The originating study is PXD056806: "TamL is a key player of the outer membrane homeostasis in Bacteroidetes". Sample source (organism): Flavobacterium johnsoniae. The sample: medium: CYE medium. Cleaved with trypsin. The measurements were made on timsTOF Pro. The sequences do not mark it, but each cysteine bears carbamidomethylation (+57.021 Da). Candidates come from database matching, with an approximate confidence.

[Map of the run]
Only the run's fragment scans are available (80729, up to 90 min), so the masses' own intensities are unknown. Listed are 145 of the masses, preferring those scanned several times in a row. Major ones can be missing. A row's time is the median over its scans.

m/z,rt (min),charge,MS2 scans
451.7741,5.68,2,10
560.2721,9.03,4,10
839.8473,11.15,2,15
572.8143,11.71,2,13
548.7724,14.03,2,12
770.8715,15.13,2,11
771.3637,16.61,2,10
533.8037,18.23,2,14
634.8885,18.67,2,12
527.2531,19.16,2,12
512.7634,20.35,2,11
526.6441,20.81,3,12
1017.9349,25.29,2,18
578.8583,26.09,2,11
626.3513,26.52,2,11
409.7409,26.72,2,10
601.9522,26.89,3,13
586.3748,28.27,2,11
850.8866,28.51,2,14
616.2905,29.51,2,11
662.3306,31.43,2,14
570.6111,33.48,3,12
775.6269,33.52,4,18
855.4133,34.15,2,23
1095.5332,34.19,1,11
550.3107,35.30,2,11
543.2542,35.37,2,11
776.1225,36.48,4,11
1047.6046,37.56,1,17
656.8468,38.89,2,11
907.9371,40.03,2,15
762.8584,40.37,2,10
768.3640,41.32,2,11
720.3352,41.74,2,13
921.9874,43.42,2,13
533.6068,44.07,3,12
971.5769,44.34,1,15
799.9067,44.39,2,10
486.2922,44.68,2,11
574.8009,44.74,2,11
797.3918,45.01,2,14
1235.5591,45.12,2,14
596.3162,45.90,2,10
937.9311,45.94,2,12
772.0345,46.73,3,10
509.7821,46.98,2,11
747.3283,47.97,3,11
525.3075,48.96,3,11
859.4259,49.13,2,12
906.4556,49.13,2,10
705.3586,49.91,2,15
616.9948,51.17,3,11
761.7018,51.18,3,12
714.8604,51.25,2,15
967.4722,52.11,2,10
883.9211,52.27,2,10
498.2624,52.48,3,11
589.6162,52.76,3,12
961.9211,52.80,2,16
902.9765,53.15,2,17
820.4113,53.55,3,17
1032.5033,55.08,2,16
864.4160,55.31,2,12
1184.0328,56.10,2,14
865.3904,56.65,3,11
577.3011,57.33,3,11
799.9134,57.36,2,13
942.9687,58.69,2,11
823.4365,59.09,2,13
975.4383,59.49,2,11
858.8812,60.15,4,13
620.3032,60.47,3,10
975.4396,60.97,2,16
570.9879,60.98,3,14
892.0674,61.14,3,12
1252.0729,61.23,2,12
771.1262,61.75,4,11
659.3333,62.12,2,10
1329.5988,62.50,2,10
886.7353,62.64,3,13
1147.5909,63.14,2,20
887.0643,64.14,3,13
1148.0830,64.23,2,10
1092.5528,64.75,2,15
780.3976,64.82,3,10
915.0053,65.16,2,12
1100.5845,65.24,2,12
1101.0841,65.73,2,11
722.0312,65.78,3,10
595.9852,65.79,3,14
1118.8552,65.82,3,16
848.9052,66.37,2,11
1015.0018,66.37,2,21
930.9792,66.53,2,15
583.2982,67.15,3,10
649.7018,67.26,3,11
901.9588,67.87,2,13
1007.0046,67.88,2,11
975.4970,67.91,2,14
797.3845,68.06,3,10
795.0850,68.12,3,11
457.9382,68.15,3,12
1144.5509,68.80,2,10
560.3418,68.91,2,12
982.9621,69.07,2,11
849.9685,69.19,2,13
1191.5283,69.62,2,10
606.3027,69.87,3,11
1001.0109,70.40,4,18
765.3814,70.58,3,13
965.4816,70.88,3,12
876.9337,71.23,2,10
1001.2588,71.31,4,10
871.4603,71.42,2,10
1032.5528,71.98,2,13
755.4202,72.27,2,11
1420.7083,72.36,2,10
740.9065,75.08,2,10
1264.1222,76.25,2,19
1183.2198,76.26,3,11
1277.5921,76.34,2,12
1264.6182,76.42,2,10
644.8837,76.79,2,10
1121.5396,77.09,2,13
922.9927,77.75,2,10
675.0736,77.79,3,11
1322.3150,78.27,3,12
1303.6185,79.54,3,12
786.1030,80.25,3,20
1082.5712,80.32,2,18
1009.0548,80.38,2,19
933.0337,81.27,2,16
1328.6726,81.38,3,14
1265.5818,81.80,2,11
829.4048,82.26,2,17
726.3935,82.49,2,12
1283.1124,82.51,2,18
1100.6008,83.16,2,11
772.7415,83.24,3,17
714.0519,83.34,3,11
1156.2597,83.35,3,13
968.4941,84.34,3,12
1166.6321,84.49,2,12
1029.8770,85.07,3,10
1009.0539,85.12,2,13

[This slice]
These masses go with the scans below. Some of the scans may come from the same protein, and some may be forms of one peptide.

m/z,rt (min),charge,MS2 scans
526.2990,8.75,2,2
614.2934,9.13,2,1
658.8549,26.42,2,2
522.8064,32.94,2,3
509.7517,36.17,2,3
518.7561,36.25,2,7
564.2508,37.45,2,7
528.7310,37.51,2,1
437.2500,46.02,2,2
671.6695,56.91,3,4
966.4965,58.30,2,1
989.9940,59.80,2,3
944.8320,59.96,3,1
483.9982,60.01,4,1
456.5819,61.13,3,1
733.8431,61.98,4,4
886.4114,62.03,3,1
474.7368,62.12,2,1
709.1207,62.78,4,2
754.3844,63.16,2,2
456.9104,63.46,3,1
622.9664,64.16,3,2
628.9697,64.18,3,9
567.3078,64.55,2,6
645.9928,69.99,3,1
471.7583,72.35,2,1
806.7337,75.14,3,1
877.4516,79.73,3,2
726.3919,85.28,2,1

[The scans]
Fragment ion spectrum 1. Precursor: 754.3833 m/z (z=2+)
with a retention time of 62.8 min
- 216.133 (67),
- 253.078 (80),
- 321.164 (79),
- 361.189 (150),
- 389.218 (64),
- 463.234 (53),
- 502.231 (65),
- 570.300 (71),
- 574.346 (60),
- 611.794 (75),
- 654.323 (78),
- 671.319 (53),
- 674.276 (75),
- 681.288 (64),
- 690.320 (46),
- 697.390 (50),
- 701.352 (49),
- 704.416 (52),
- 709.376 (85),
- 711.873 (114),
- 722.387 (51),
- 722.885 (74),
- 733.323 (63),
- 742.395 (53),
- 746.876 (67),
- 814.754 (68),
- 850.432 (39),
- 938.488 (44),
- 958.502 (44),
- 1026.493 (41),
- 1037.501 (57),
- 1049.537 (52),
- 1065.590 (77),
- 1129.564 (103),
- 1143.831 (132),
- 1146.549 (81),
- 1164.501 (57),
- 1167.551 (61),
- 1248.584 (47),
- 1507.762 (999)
Labelled peaks: b2 = 216.133; b3-18 = 361.189; y4 = 570.300; p-64^2 = 722.387; p-64^2 13C = 722.885; b8 = 938.488; y7 = 958.502; y9 = 1129.564; b10 = 1248.584; p = 1507.762
Assignment: SKYGNLFQM[+15.9949]YLK (0.90)
Source protein: succinate dehydrogenase (SAMN05444388_109143, A0A1M5S6G5)

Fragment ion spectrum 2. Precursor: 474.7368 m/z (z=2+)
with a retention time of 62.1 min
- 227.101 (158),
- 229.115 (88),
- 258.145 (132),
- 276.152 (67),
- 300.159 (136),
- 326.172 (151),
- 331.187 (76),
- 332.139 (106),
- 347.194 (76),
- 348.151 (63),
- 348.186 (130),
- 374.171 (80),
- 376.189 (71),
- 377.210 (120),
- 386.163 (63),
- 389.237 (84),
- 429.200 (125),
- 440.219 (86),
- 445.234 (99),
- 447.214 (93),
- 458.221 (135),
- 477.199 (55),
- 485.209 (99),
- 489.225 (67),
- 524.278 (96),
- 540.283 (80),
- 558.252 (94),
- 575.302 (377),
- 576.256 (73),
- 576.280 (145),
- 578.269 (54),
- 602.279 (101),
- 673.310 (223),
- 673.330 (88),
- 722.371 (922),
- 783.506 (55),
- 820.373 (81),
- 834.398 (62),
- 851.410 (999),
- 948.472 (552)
Labelled peaks: b2 = 227.101; y2-18 = 258.145; y2 = 276.152; y3 = 347.194; b3 = 374.171; y4-18 = 458.221; y5 = 575.302; b5 = 602.279; b6 = 673.310; y6 = 722.371; y7-17 = 834.398; y7 = 851.410
Assignment: PEFVEAEK (0.98)
Source protein: succinate dehydrogenase (SAMN05444388_109143, A0A1M5S6G5)

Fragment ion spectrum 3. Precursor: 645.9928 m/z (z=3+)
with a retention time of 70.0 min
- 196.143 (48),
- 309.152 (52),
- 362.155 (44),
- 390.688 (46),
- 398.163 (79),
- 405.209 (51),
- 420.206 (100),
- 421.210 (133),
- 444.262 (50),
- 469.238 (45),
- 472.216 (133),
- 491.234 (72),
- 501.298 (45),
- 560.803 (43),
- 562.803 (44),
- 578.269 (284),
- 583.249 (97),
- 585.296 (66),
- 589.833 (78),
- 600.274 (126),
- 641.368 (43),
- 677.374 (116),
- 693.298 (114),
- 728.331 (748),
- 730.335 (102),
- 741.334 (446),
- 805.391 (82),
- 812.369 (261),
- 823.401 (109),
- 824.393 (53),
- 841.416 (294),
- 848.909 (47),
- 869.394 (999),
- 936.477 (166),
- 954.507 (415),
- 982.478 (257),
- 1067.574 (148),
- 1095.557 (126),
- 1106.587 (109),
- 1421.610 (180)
Labelled peaks: b4-17 = 398.163; y3 = 420.206; b5 = 472.216; y4 = 491.234; y5 = 578.269; b6-17 = 583.249; b6 = 600.274; b7 = 728.331; y6 = 741.334; y7 = 812.369; b8-18 = 823.401; b8-17 = 824.393; b8 = 841.416; y8 = 869.394; b9-18 = 936.477; b9 = 954.507; y9 = 982.478; b10 = 1067.574; y10 = 1095.557; b11-18 = 1106.587
Assignment: QGQTGQQLLLGAYSAMNR (0.99)
Source protein: succinate dehydrogenase (SAMN05444388_109143, A0A1M5S6G5)

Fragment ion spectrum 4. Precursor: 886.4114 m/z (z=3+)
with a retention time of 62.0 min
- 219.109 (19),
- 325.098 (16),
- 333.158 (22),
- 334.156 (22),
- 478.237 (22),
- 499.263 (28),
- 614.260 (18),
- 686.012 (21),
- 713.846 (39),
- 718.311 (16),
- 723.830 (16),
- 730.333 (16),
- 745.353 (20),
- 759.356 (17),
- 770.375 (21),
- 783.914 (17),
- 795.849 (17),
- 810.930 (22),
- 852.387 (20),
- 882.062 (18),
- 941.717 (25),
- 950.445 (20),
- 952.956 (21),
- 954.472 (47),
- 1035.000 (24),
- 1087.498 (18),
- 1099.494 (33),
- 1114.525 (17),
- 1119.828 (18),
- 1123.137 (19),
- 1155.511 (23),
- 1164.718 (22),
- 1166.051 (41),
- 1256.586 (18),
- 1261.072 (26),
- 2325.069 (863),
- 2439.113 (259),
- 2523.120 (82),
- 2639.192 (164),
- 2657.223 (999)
Labelled peaks: b2 = 219.109; b3 = 333.158; y4 = 499.263; b13^2 = 795.849; b14^2 = 852.387; b16^2 = 950.445; y17^2 = 952.956; y9 = 954.472; y19^2 = 1114.525; y20 = 2325.069; y21 = 2439.113; p = 2657.223
Assignment: FANPCYTQIHPTCIPVSGDHQSK (0.90)
Source protein: succinate dehydrogenase (SAMN05444388_109143, A0A1M5S6G5)

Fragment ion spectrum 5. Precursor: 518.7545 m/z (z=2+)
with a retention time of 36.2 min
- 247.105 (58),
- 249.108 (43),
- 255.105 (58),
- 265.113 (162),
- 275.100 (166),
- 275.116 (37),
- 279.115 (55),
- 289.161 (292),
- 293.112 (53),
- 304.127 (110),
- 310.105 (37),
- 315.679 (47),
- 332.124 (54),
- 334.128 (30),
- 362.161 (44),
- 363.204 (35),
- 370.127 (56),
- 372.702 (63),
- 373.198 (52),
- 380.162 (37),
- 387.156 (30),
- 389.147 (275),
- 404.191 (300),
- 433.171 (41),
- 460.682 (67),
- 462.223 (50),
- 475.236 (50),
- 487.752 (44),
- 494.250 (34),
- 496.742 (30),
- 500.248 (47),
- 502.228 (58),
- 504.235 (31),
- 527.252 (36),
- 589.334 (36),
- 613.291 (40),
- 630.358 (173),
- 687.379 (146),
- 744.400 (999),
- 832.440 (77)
Labelled peaks: a2 = 265.113; b2-18 = 275.100; y2 = 289.161; b2 = 293.112; y5^2 = 315.679; b3-18 = 332.124; y7^2 = 372.702; y3-17 = 387.156; b4-18 = 389.147; y3 = 404.191; y4-17 = 500.248; b5-18 = 502.228; y5 = 630.358; y6 = 687.379; y7 = 744.400
Assignment: EYGGLLDNR (0.99)
Source protein: succinate dehydrogenase (SAMN05444388_109143, A0A1M5S6G5)

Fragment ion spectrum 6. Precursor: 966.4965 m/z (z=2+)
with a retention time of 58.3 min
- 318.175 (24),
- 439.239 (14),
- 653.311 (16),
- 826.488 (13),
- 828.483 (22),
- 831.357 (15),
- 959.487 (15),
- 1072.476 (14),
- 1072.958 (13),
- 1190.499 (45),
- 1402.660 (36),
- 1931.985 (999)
Labelled peaks: y3 = 318.175; b6 = 831.357; b9 = 1190.499; b11 = 1402.660; p = 1931.985
Assignment: MYNRHEMLDIVIVNGK (0.90)
Source protein: succinate dehydrogenase (SAMN05444388_109143, A0A1M5S6G5)

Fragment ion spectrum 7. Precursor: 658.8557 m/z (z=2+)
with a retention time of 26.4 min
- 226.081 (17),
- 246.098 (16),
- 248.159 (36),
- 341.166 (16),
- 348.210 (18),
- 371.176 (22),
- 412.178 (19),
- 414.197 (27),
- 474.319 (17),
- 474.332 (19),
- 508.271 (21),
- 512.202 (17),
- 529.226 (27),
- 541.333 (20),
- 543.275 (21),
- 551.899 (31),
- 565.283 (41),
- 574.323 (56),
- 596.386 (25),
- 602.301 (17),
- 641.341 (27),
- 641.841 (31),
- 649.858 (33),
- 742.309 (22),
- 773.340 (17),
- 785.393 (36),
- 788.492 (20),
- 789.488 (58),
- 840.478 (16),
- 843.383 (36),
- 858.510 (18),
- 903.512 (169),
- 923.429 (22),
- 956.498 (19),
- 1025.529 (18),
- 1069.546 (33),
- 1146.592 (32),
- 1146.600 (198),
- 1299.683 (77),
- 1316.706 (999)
Labelled peaks: y2 = 248.159; b4 = 414.197; y4 = 474.332; y9-17^2 = 508.271; b5-17 = 512.202; b5 = 529.226; y10-17^2 = 565.283; p-18^2 = 649.858; y7 = 788.492; b8 = 843.383; y8 = 903.512; b10 = 1069.546; y10 = 1146.600; p = 1316.706
Assignment: GLNEN[+0.9840]DKALITK (0.70); or something else (0.30)
Source protein: succinate dehydrogenase (SAMN05444388_109143, A0A1M5S6G5), if the peptide is right

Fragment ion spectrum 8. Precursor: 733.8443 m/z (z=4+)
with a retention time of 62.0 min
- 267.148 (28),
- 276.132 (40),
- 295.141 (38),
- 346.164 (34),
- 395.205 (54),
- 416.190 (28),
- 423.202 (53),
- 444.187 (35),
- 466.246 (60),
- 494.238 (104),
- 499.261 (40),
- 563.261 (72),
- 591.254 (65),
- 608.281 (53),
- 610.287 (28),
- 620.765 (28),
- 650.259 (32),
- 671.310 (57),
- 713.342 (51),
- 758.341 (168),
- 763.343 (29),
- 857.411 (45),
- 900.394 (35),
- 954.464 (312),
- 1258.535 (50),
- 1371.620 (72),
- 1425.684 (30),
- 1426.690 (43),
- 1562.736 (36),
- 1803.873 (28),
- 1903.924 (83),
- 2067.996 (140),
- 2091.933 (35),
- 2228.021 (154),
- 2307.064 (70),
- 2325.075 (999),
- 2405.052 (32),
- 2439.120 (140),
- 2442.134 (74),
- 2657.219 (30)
Against scan 4, this peptide measures about 275.14 Da heavier. The peaks in common include scan 4's y4, y9, y20 and y21. Moved by the same mass: scan 4's b2 to 494.238 (b5 here), b3 to 608.281 (b6 here).
Labelled peaks: int FF-28 = 267.148; b3 = 276.132; int FF = 295.141; a4 = 395.205; b4 = 423.202; a5 = 466.246; b5 = 494.238; y4 = 499.261; b6-17 = 591.254; b6 = 608.281; int PCYTQ = 650.259; y6 = 671.310; y13^2 = 713.342; y7 = 758.341; int PCYTQI = 763.343; y8 = 857.411; y9 = 954.464; y13 = 1425.684; y13 13C = 1426.690; y14 = 1562.736; y16 = 1803.873; y18 = 2067.996; y19 = 2228.021; y20-18 = 2307.064; y20 = 2325.075; y21 = 2439.120; y23 = 2657.219
Assignment: GAFFANPCYTQIHPTCIPVSGDHQSK (0.99)
Source protein: succinate dehydrogenase (SAMN05444388_109143, A0A1M5S6G5)

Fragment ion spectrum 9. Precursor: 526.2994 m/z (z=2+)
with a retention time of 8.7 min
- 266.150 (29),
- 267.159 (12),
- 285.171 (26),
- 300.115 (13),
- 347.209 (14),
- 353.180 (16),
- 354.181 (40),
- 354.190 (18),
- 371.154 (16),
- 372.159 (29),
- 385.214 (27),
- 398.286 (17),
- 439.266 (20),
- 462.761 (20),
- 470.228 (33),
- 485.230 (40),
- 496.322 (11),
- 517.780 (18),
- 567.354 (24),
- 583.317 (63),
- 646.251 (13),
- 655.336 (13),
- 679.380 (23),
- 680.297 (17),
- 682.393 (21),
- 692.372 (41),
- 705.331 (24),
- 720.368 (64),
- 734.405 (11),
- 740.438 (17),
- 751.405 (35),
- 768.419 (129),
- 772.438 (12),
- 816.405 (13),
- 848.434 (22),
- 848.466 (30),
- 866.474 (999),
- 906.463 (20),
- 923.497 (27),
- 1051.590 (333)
Labelled peaks: b3-17 = 266.150; int PSD = 300.115; b4-17 = 353.180; int PSDA = 371.154; y7^2 = 385.214; b5 = 485.230; y4 = 496.322; p-17^2 = 517.780; y5 = 567.354; b7 = 655.336; y6 = 682.393; b8-17 = 751.405; b8 = 768.419; y8-18 = 848.466; y8 = 866.474; p = 1051.590
Assignment: GKPSDAVLHK (0.99)
Source protein: succinate dehydrogenase (SAMN05444388_109143, A0A1M5S6G5)

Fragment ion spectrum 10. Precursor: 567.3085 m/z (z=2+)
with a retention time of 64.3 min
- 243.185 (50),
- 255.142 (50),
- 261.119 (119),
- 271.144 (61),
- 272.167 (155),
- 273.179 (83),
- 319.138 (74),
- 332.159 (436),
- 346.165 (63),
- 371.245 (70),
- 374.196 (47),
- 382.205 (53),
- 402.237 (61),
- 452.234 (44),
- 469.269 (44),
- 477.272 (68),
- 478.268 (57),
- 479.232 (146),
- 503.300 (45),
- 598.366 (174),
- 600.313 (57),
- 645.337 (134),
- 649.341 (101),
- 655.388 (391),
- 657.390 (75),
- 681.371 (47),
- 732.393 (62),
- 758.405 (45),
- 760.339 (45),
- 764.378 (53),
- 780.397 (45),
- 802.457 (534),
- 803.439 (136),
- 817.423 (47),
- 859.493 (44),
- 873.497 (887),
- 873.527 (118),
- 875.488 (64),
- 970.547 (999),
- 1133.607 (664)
Labelled peaks: y2-17 = 255.142; b2 = 261.119; y2 = 272.167; int FGN = 319.138; b3 = 332.159; y3 = 371.245; y9-17^2 = 477.272; b4 = 479.232; y5 = 598.366; int PAFGNL = 600.313; y6 = 655.388; y7 = 802.457; y8 = 873.497; y9 = 970.547; p = 1133.607
Assignment: YPAFGNLVPR (0.99)
Source protein: succinate dehydrogenase (SAMN05444388_109143, A0A1M5S6G5)

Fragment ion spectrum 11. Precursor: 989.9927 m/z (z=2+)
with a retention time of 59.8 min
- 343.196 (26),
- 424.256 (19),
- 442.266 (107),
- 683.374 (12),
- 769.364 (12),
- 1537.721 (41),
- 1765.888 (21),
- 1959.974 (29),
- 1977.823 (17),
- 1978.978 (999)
Labelled peaks: b3 = 343.196; b4-18 = 424.256; b4 = 442.266; b7 = 683.374; y13^2 = 769.364; y13 = 1537.721; p = 1978.978
Assignment: DVKVPGSPYEFNQELEK (0.60); or something else (0.40)
Source protein: succinate dehydrogenase (SAMN05444388_109143, A0A1M5S6G5), if the peptide is right

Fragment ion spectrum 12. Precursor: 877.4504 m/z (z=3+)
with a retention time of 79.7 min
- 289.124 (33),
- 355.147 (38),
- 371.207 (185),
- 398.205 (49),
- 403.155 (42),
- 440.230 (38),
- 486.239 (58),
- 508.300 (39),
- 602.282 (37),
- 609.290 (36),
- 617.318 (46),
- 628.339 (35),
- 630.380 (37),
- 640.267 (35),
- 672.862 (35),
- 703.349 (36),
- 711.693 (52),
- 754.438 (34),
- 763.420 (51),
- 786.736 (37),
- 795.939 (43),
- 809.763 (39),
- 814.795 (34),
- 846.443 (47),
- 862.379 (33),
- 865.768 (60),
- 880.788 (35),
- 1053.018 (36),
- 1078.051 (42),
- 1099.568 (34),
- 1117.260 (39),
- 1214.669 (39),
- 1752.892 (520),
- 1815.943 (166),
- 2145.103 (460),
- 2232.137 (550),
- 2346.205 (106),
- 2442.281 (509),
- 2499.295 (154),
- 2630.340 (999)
Labelled peaks: b5 = 486.239; int PEFVE = 602.282; y5 = 617.318; y11 = 1214.669; y16 = 1815.943; y19 = 2145.103; y20 = 2232.137; y22 = 2442.281; y23 = 2499.295; p = 2630.340
Assignment: MGPISTDLPEFVEAEKAVVDQINK (0.90)
Source protein: succinate dehydrogenase (SAMN05444388_109143, A0A1M5S6G5)

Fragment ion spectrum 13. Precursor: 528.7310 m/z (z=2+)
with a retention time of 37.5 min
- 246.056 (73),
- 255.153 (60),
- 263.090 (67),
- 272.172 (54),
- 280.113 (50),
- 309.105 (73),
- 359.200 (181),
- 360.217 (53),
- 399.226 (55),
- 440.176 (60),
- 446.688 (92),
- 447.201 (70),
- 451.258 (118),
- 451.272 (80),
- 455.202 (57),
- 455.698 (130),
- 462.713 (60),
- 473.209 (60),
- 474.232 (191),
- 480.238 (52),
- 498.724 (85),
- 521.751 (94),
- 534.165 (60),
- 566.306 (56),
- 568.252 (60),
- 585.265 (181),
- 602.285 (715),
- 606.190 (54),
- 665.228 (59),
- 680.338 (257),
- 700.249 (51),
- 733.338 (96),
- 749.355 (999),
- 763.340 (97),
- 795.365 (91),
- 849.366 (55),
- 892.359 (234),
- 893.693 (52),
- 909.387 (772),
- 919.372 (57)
Labelled peaks: y2 = 272.172; a2 = 280.113; y3 = 359.200; y7-17^2 = 446.688; y7^2 = 455.202; y4 = 474.232; y5-17 = 585.265; y5 = 602.285; y6 = 749.355; y7-17 = 892.359; y7 = 909.387
Assignment: FCFQDSPR (0.99)
Source protein: succinate dehydrogenase (SAMN05444388_109143, A0A1M5S6G5)

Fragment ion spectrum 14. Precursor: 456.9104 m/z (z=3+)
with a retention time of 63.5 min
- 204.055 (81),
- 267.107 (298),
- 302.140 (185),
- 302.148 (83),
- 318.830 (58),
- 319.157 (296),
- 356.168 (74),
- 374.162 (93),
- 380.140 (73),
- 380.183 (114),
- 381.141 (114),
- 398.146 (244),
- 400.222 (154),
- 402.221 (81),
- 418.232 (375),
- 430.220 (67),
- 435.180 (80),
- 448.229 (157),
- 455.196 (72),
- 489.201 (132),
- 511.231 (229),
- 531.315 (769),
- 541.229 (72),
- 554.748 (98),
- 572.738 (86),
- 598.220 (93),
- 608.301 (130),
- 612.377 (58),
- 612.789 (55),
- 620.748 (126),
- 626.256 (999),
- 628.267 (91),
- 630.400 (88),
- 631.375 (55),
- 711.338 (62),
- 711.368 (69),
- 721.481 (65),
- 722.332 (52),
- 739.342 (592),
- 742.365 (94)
Labelled peaks: b2 = 267.107; y3 = 319.157; b3-18 = 380.140; b3 = 398.146; y4-18 = 400.222; y4 = 418.232; int EMLD = 489.201; b4 = 511.231; y5 = 531.315; y6-18 = 612.377; b5 = 626.256; b6 = 739.342
Assignment: HEMLDIVIVDGK (0.95)
Source protein: succinate dehydrogenase (SAMN05444388_109143, A0A1M5S6G5) (or a close relative)

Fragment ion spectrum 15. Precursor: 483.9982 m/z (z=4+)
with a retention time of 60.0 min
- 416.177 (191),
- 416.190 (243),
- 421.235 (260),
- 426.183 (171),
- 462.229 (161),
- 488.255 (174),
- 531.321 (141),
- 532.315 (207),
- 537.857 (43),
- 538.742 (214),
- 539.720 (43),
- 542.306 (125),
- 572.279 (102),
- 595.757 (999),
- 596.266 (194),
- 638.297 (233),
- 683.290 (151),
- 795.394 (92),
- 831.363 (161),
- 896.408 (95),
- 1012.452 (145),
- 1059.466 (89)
Labelled peaks: b6^2 = 416.177; y8-17^2 = 421.235; y5 = 531.321; b9^2 = 595.757; b6 = 831.363
Assignment: MYNRHEMLDIVIVDGK (0.60); or something else (0.40)
Source protein: succinate dehydrogenase (SAMN05444388_109143, A0A1M5S6G5) (or a close relative), if the peptide is right

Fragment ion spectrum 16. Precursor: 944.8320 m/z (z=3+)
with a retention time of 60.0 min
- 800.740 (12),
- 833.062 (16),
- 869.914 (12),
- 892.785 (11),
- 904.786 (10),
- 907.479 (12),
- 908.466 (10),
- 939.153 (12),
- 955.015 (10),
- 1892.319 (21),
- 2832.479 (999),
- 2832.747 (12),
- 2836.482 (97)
Labelled peaks: p-17^3 = 939.153; p = 2832.479
Assignment: IPNGPIADKWTNYKDHINLVNPANK (0.60); or something else (0.40)
Source protein: succinate dehydrogenase (SAMN05444388_109143, A0A1M5S6G5), if the peptide is right

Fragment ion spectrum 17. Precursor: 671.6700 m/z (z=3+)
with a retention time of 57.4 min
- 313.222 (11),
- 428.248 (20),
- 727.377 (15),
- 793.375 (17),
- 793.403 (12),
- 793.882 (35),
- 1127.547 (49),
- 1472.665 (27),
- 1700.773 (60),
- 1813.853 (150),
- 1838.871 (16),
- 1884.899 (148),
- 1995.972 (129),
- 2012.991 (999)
Labelled peaks: b3 = 313.222; b4 = 428.248; y5 = 727.377; y12^2 = 793.375; y8 = 1127.547; y11 = 1472.665; y13 = 1700.773; y14 = 1813.853; b15 = 1838.871; y15 = 1884.899; p = 2012.991
Assignment: KAIDLSEEERDYFLER (0.99)
Source protein: succinate dehydrogenase (SAMN05444388_109143, A0A1M5S6G5)

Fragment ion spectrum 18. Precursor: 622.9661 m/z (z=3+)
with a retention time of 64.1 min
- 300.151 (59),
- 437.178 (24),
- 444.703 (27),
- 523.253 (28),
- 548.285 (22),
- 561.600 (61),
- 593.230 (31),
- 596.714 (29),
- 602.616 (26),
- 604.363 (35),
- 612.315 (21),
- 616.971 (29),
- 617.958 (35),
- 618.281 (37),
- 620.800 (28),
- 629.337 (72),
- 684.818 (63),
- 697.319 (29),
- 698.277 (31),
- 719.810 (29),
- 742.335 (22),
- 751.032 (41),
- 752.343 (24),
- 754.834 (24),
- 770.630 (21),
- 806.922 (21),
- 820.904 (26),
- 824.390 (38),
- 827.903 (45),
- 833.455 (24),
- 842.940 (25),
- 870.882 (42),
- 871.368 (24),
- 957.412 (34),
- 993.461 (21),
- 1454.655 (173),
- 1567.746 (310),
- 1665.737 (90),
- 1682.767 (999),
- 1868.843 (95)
Labelled peaks: none
Assignment: unknown

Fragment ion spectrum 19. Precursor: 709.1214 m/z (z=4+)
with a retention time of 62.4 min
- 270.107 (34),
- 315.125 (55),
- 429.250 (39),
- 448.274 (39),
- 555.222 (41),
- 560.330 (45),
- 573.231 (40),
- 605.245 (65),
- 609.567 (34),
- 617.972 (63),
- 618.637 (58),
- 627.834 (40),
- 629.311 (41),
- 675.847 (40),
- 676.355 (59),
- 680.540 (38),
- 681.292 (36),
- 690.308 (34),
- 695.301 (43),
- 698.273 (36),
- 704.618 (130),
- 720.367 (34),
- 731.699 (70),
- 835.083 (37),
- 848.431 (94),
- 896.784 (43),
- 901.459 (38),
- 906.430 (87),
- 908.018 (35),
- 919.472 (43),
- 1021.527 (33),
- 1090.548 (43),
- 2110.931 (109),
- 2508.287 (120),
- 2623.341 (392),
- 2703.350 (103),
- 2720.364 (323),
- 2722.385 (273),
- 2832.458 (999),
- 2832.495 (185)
Labelled peaks: none
Assignment: no peptide assigned

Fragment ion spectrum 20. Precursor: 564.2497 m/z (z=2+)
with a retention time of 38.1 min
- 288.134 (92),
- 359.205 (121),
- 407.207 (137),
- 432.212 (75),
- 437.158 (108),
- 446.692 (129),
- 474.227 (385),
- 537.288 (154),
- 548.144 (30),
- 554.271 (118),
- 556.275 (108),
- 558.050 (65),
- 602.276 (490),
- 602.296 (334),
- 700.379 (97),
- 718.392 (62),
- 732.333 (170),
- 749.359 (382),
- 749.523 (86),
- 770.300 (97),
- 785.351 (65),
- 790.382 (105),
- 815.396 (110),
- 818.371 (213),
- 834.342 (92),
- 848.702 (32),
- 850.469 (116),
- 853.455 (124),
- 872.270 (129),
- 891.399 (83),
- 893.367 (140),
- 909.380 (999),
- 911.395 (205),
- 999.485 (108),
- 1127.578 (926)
Against scan 13, the neutral mass is about 71.04 Da heavier. The peaks in common include that scan's y3, y4, y5, y6 and y7.
Labelled peaks: y3 = 359.205; y7-17^2 = 446.692; y4 = 474.227; y5 = 602.296; y6-17 = 732.333; y6 = 749.359; y7 = 909.380
Assignment: AFCFQDSPR (0.99)
Source protein: succinate dehydrogenase (SAMN05444388_109143, A0A1M5S6G5)

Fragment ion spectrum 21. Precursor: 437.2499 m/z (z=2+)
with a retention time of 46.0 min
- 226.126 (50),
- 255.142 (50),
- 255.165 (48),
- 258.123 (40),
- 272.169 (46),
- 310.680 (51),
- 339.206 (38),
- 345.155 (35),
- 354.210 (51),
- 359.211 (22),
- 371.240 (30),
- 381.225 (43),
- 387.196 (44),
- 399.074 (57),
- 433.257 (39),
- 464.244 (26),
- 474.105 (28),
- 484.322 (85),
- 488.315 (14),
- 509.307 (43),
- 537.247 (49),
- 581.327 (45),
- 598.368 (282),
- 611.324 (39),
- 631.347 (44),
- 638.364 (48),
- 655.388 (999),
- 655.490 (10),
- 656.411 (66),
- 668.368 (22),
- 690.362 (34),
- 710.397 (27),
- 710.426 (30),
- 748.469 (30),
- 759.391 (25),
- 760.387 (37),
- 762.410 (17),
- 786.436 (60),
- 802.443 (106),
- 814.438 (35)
Against scan 10, the neutral mass is about 260.12 Da lighter. Recurring here: that scan's y2, y3, y5, y6 and y7.
Labelled peaks: y2-17 = 255.142; b3-18 = 258.123; y2 = 272.169; y3-17 = 354.210; y3 = 371.240; y4 = 484.322; y5 = 598.368; y6-17 = 638.364; y6 = 655.388; y7 = 802.443
Assignment: AFGNLVPR (0.99)
Source protein: succinate dehydrogenase (SAMN05444388_109143, A0A1M5S6G5)

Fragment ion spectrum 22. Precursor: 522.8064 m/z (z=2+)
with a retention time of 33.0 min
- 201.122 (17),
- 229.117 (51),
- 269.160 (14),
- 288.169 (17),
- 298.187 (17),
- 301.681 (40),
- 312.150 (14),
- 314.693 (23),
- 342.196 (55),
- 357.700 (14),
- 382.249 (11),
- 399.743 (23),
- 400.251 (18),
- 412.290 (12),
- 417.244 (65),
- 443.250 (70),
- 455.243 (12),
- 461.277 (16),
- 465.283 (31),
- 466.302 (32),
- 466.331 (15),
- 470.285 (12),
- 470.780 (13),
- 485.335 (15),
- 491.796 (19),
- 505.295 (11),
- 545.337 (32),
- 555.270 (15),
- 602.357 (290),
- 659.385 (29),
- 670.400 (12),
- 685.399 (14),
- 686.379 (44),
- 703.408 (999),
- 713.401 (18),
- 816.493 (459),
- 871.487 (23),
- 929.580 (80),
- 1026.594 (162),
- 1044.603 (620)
Labelled peaks: a2 = 201.122; b2 = 229.117; y5^2 = 301.681; b6^2 = 314.693; b3 = 342.196; y7-18^2 = 399.743; int ITGK = 400.251; y3 = 417.244; b4 = 443.250; y4 = 545.337; y5 = 602.357; y6-18 = 685.399; y6-17 = 686.379; y6 = 703.408; y7 = 816.493; y8 = 929.580; p = 1044.603
Assignment: DLITGKIER (0.99)
Source protein: succinate dehydrogenase (SAMN05444388_109143, A0A1M5S6G5)

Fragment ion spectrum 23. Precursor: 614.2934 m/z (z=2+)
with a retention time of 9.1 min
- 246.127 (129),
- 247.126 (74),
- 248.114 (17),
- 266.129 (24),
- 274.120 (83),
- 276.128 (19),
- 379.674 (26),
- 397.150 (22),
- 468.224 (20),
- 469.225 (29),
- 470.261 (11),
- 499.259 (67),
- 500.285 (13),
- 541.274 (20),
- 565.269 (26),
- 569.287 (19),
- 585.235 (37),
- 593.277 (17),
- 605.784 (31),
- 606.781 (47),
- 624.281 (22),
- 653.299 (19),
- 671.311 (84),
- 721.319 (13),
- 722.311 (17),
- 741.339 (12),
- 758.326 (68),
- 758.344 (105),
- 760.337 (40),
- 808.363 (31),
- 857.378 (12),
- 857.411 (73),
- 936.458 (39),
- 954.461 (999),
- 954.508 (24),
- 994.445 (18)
Relative to scan 8, this peptide measures about 1704.78 Da lighter. The peaks in common include that scan's y4, y6, y7, y8 and y9.
Labelled peaks: a2 = 246.127; b2 = 274.120; y7^2 = 379.674; y9-17^2 = 469.225; y4 = 499.259; p-17^2 = 605.784; y6-18 = 653.299; y6 = 671.311; y7 = 758.344; y8 = 857.411; y9-18 = 936.458; y9 = 954.461; b9 = 994.445
Assignment: CIPVSGDHQSK (0.99)
Source protein: succinate dehydrogenase (SAMN05444388_109143, A0A1M5S6G5)

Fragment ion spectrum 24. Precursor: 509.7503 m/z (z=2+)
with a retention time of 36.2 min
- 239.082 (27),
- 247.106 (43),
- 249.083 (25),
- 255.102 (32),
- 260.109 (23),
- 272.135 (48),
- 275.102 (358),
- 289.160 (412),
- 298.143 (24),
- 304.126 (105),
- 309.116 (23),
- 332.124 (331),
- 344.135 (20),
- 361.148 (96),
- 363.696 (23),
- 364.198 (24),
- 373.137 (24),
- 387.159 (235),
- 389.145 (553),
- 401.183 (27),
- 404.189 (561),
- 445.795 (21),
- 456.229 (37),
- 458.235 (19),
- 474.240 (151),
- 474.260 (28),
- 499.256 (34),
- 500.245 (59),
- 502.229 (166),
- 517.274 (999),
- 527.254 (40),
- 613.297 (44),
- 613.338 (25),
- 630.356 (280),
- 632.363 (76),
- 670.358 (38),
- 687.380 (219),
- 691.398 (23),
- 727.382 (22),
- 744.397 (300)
Against scan 5, this peptide measures about 18.01 Da lighter. The peaks in common include that scan's y2, y3, y5, y6 and y7. Shifted by that mass: scan 5's b2 to 275.102.
Labelled peaks: a2 = 247.106; y2-17 = 272.135; b2 = 275.102; y2 = 289.160; a3 = 304.126; b3 = 332.124; a4 = 361.148; y7-18^2 = 363.696; y3-17 = 387.159; b4 = 389.145; y3 = 404.189; y4-18 = 499.256; y4-17 = 500.245; b5 = 502.229; y4 = 517.274; y5 = 630.356; y6-17 = 670.358; y6 = 687.380; y7 = 744.397
Assignment: [-18.0106]-EYGGLLDNR (0.75); or something else (0.25)
Source protein: succinate dehydrogenase (SAMN05444388_109143, A0A1M5S6G5), if the peptide is right

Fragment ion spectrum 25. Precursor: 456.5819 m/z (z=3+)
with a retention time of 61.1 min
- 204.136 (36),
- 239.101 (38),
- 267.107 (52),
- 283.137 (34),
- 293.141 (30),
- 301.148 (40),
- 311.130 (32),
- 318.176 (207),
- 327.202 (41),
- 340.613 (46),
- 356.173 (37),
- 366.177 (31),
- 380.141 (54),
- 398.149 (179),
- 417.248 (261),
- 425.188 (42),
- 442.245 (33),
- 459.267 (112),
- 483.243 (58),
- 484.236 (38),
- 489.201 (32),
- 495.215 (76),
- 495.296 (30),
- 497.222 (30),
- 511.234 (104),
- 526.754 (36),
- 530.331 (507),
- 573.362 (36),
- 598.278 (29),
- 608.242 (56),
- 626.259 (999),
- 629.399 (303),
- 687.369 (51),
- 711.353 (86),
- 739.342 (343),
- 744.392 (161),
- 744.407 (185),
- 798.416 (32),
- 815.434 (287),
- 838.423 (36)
Relative to scan 6, this peptide measures about 564.25 Da lighter. Shared peaks include scan 6's y3. Moved by the same mass: scan 6's b6 to 267.107 (b2 here), b9 to 626.259 (b5 here), b11 to 838.423 (b7 here).
Labelled peaks: y2 = 204.136; b2 = 267.107; y3-17 = 301.148; y3 = 318.176; int IVN = 327.202; b3-18 = 380.141; b3 = 398.149; y4 = 417.248; a4 = 483.243; int EMLD = 489.201; b4 = 511.234; y5 = 530.331; b5-18 = 608.242; b5 = 626.259; y6 = 629.399; a6 = 711.353; b6 = 739.342; b7 = 838.423
Assignment: HEMLDIVIVNGK (0.99)
Source protein: succinate dehydrogenase (SAMN05444388_109143, A0A1M5S6G5)

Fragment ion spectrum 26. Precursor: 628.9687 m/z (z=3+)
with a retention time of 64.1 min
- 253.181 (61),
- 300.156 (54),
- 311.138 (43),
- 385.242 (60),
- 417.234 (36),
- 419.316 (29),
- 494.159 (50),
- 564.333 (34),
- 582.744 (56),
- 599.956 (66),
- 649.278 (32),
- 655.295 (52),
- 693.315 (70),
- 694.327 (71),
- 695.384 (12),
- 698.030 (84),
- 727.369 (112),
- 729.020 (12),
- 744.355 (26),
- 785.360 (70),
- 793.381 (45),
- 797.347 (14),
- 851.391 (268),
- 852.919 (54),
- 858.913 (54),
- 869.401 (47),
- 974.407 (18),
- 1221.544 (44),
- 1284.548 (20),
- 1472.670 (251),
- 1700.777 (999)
Relative to scan 17, this peptide measures about 128.10 Da lighter. The peaks in common include that scan's y5, y11, y12^2 and y13.
Labelled peaks: b3 = 300.156; int YF = 311.138; y10^2 = 693.315; y5 = 727.369; y12^2 = 793.381; b8-18 = 869.401; y11 = 1472.670; y13 = 1700.777
Assignment: AIDLSEEERDYFLER (0.90)
Source protein: succinate dehydrogenase (SAMN05444388_109143, A0A1M5S6G5)

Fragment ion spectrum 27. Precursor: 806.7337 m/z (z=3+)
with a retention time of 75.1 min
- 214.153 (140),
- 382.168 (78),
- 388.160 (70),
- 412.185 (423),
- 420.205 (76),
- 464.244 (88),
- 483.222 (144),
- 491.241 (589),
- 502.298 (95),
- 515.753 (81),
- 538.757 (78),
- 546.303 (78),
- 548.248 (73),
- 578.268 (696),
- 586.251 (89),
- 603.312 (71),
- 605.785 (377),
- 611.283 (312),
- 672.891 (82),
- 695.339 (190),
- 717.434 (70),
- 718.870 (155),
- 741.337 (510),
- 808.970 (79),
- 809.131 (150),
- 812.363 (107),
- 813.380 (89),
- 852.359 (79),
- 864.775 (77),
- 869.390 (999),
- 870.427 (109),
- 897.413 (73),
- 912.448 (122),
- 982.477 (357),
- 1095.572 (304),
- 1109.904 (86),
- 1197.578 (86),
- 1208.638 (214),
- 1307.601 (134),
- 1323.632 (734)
Relative to scan 3, this peptide measures about 482.22 Da heavier. The peaks in common include scan 3's y3, y4, y5, y6, y7, y8, y9 and y10. Shifted by that mass: scan 3's b8 to 1323.632 (b12 here).
Labelled peaks: b3 = 412.185; y3 = 420.205; b4 = 483.222; y4 = 491.241; y5 = 578.268; b5 = 611.283; y6 = 741.337; y7 = 812.363; y8-17 = 852.359; y8 = 869.390; b8 = 897.413; y9 = 982.477; y10 = 1095.572; y11 = 1208.638; b12 = 1323.632
Assignment: TFYAQGQTGQQLLLGAYSAMNR (0.99)
Source protein: succinate dehydrogenase (SAMN05444388_109143, A0A1M5S6G5)

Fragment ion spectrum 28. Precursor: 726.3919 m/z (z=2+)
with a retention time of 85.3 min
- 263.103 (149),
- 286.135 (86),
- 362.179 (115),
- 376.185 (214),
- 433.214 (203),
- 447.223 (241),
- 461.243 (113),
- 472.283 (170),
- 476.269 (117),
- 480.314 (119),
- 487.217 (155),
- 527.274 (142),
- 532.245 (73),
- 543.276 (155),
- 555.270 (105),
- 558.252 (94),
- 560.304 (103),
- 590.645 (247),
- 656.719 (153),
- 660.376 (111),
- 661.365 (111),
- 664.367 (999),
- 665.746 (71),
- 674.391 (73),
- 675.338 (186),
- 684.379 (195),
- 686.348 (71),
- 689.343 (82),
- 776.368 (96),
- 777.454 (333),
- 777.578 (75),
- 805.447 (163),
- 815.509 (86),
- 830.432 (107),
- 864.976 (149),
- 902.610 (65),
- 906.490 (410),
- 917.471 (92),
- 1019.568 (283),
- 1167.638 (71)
Labelled peaks: b3 = 286.135; int DFL = 376.185; b4 = 433.214; int ADFL = 447.223; int ELFA = 461.243; y6 = 664.367; b6 = 675.338; y7 = 777.454; y8 = 906.490; y9 = 1019.568
Assignment: VADFLELGELFAK (0.90)
Source protein: succinate dehydrogenase (SAMN05444388_109143, A0A1M5S6G5)

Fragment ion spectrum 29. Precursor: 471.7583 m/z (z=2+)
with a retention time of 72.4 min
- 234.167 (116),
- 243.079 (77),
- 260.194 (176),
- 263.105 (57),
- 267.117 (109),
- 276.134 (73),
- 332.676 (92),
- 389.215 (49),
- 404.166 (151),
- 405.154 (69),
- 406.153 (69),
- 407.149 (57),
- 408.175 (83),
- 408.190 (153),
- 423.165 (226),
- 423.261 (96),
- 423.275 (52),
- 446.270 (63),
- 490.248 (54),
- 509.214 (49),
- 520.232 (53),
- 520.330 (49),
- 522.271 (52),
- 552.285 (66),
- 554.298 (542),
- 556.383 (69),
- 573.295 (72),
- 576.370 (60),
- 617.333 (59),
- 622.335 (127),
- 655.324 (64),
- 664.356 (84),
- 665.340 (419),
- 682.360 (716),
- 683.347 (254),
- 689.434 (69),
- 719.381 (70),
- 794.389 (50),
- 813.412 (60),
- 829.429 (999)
Labelled peaks: y2 = 260.194; int FQ = 276.134; b3 = 389.215; y3 = 423.261; y4 = 554.298; y5-17 = 665.340; y5 = 682.360; y6 = 829.429
Assignment: LFQMYLK (0.99)
Source protein: succinate dehydrogenase (SAMN05444388_109143, A0A1M5S6G5)

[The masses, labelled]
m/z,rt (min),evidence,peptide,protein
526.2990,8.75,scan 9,GKPSDAVLHK,succinate dehydrogenase (A0A1M5S6G5)
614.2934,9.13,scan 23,CIPVSGDHQSK,succinate dehydrogenase (A0A1M5S6G5)
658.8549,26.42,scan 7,GLNEN[+0.9840]DKALITK (uncertain),"succinate dehydrogenase (A0A1M5S6G5), if the peptide is right"
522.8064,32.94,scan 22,DLITGKIER,succinate dehydrogenase (A0A1M5S6G5)
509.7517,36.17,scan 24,[-18.0106]-EYGGLLDNR (uncertain),"succinate dehydrogenase (A0A1M5S6G5), if the peptide is right"
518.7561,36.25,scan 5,EYGGLLDNR,succinate dehydrogenase (A0A1M5S6G5)
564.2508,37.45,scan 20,AFCFQDSPR,succinate dehydrogenase (A0A1M5S6G5)
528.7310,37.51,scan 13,FCFQDSPR,succinate dehydrogenase (A0A1M5S6G5)
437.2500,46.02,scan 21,AFGNLVPR,succinate dehydrogenase (A0A1M5S6G5)
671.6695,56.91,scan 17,KAIDLSEEERDYFLER,succinate dehydrogenase (A0A1M5S6G5)
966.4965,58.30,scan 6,MYNRHEMLDIVIVNGK,succinate dehydrogenase (A0A1M5S6G5)
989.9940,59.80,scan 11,DVKVPGSPYEFNQELEK (uncertain),"succinate dehydrogenase (A0A1M5S6G5), if the peptide is right"
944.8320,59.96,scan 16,IPNGPIADKWTNYKDHINLVNPANK (uncertain),"succinate dehydrogenase (A0A1M5S6G5), if the peptide is right"
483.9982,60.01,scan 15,MYNRHEMLDIVIVDGK (uncertain),"succinate dehydrogenase (A0A1M5S6G5) (or a close relative), if the peptide is right"
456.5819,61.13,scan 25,HEMLDIVIVNGK,succinate dehydrogenase (A0A1M5S6G5)
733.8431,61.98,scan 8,GAFFANPCYTQIHPTCIPVSGDHQSK,succinate dehydrogenase (A0A1M5S6G5)
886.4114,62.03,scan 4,FANPCYTQIHPTCIPVSGDHQSK,succinate dehydrogenase (A0A1M5S6G5)
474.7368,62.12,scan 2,PEFVEAEK,succinate dehydrogenase (A0A1M5S6G5)
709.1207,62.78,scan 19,no label,-
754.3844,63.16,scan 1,SKYGNLFQM[+15.9949]YLK,succinate dehydrogenase (A0A1M5S6G5)
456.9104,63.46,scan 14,HEMLDIVIVDGK,succinate dehydrogenase (A0A1M5S6G5) (or a close relative)
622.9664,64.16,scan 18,no label,-
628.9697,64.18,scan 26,AIDLSEEERDYFLER,succinate dehydrogenase (A0A1M5S6G5)
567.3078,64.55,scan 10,YPAFGNLVPR,succinate dehydrogenase (A0A1M5S6G5)
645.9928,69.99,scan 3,QGQTGQQLLLGAYSAMNR,succinate dehydrogenase (A0A1M5S6G5)
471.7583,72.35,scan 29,LFQMYLK,succinate dehydrogenase (A0A1M5S6G5)
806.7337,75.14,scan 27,TFYAQGQTGQQLLLGAYSAMNR,succinate dehydrogenase (A0A1M5S6G5)
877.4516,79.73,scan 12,MGPISTDLPEFVEAEKAVVDQINK,succinate dehydrogenase (A0A1M5S6G5)
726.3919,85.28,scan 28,VADFLELGELFAK,succinate dehydrogenase (A0A1M5S6G5)

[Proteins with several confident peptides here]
- Scans 1, 2, 3, 4, 5, 6, 8, 9, 10, 12, 13, 14, 17, 20, 21, 22, 23, 25, 26, 27, 28 and 29: 22 peptides of succinate dehydrogenase (SAMN05444388_109143, A0A1M5S6G5). These scans cover residues 61-69, 137-145, 155-176, 185-200, 208-216, 254-279, 311-326, 328-337, 400-411, 494-517, 588-600 and 641-650 of its 666 residues. 1 of the peptides could also come from a close relative. Scans 7, 11, 15, 16 and 24 may belong here too.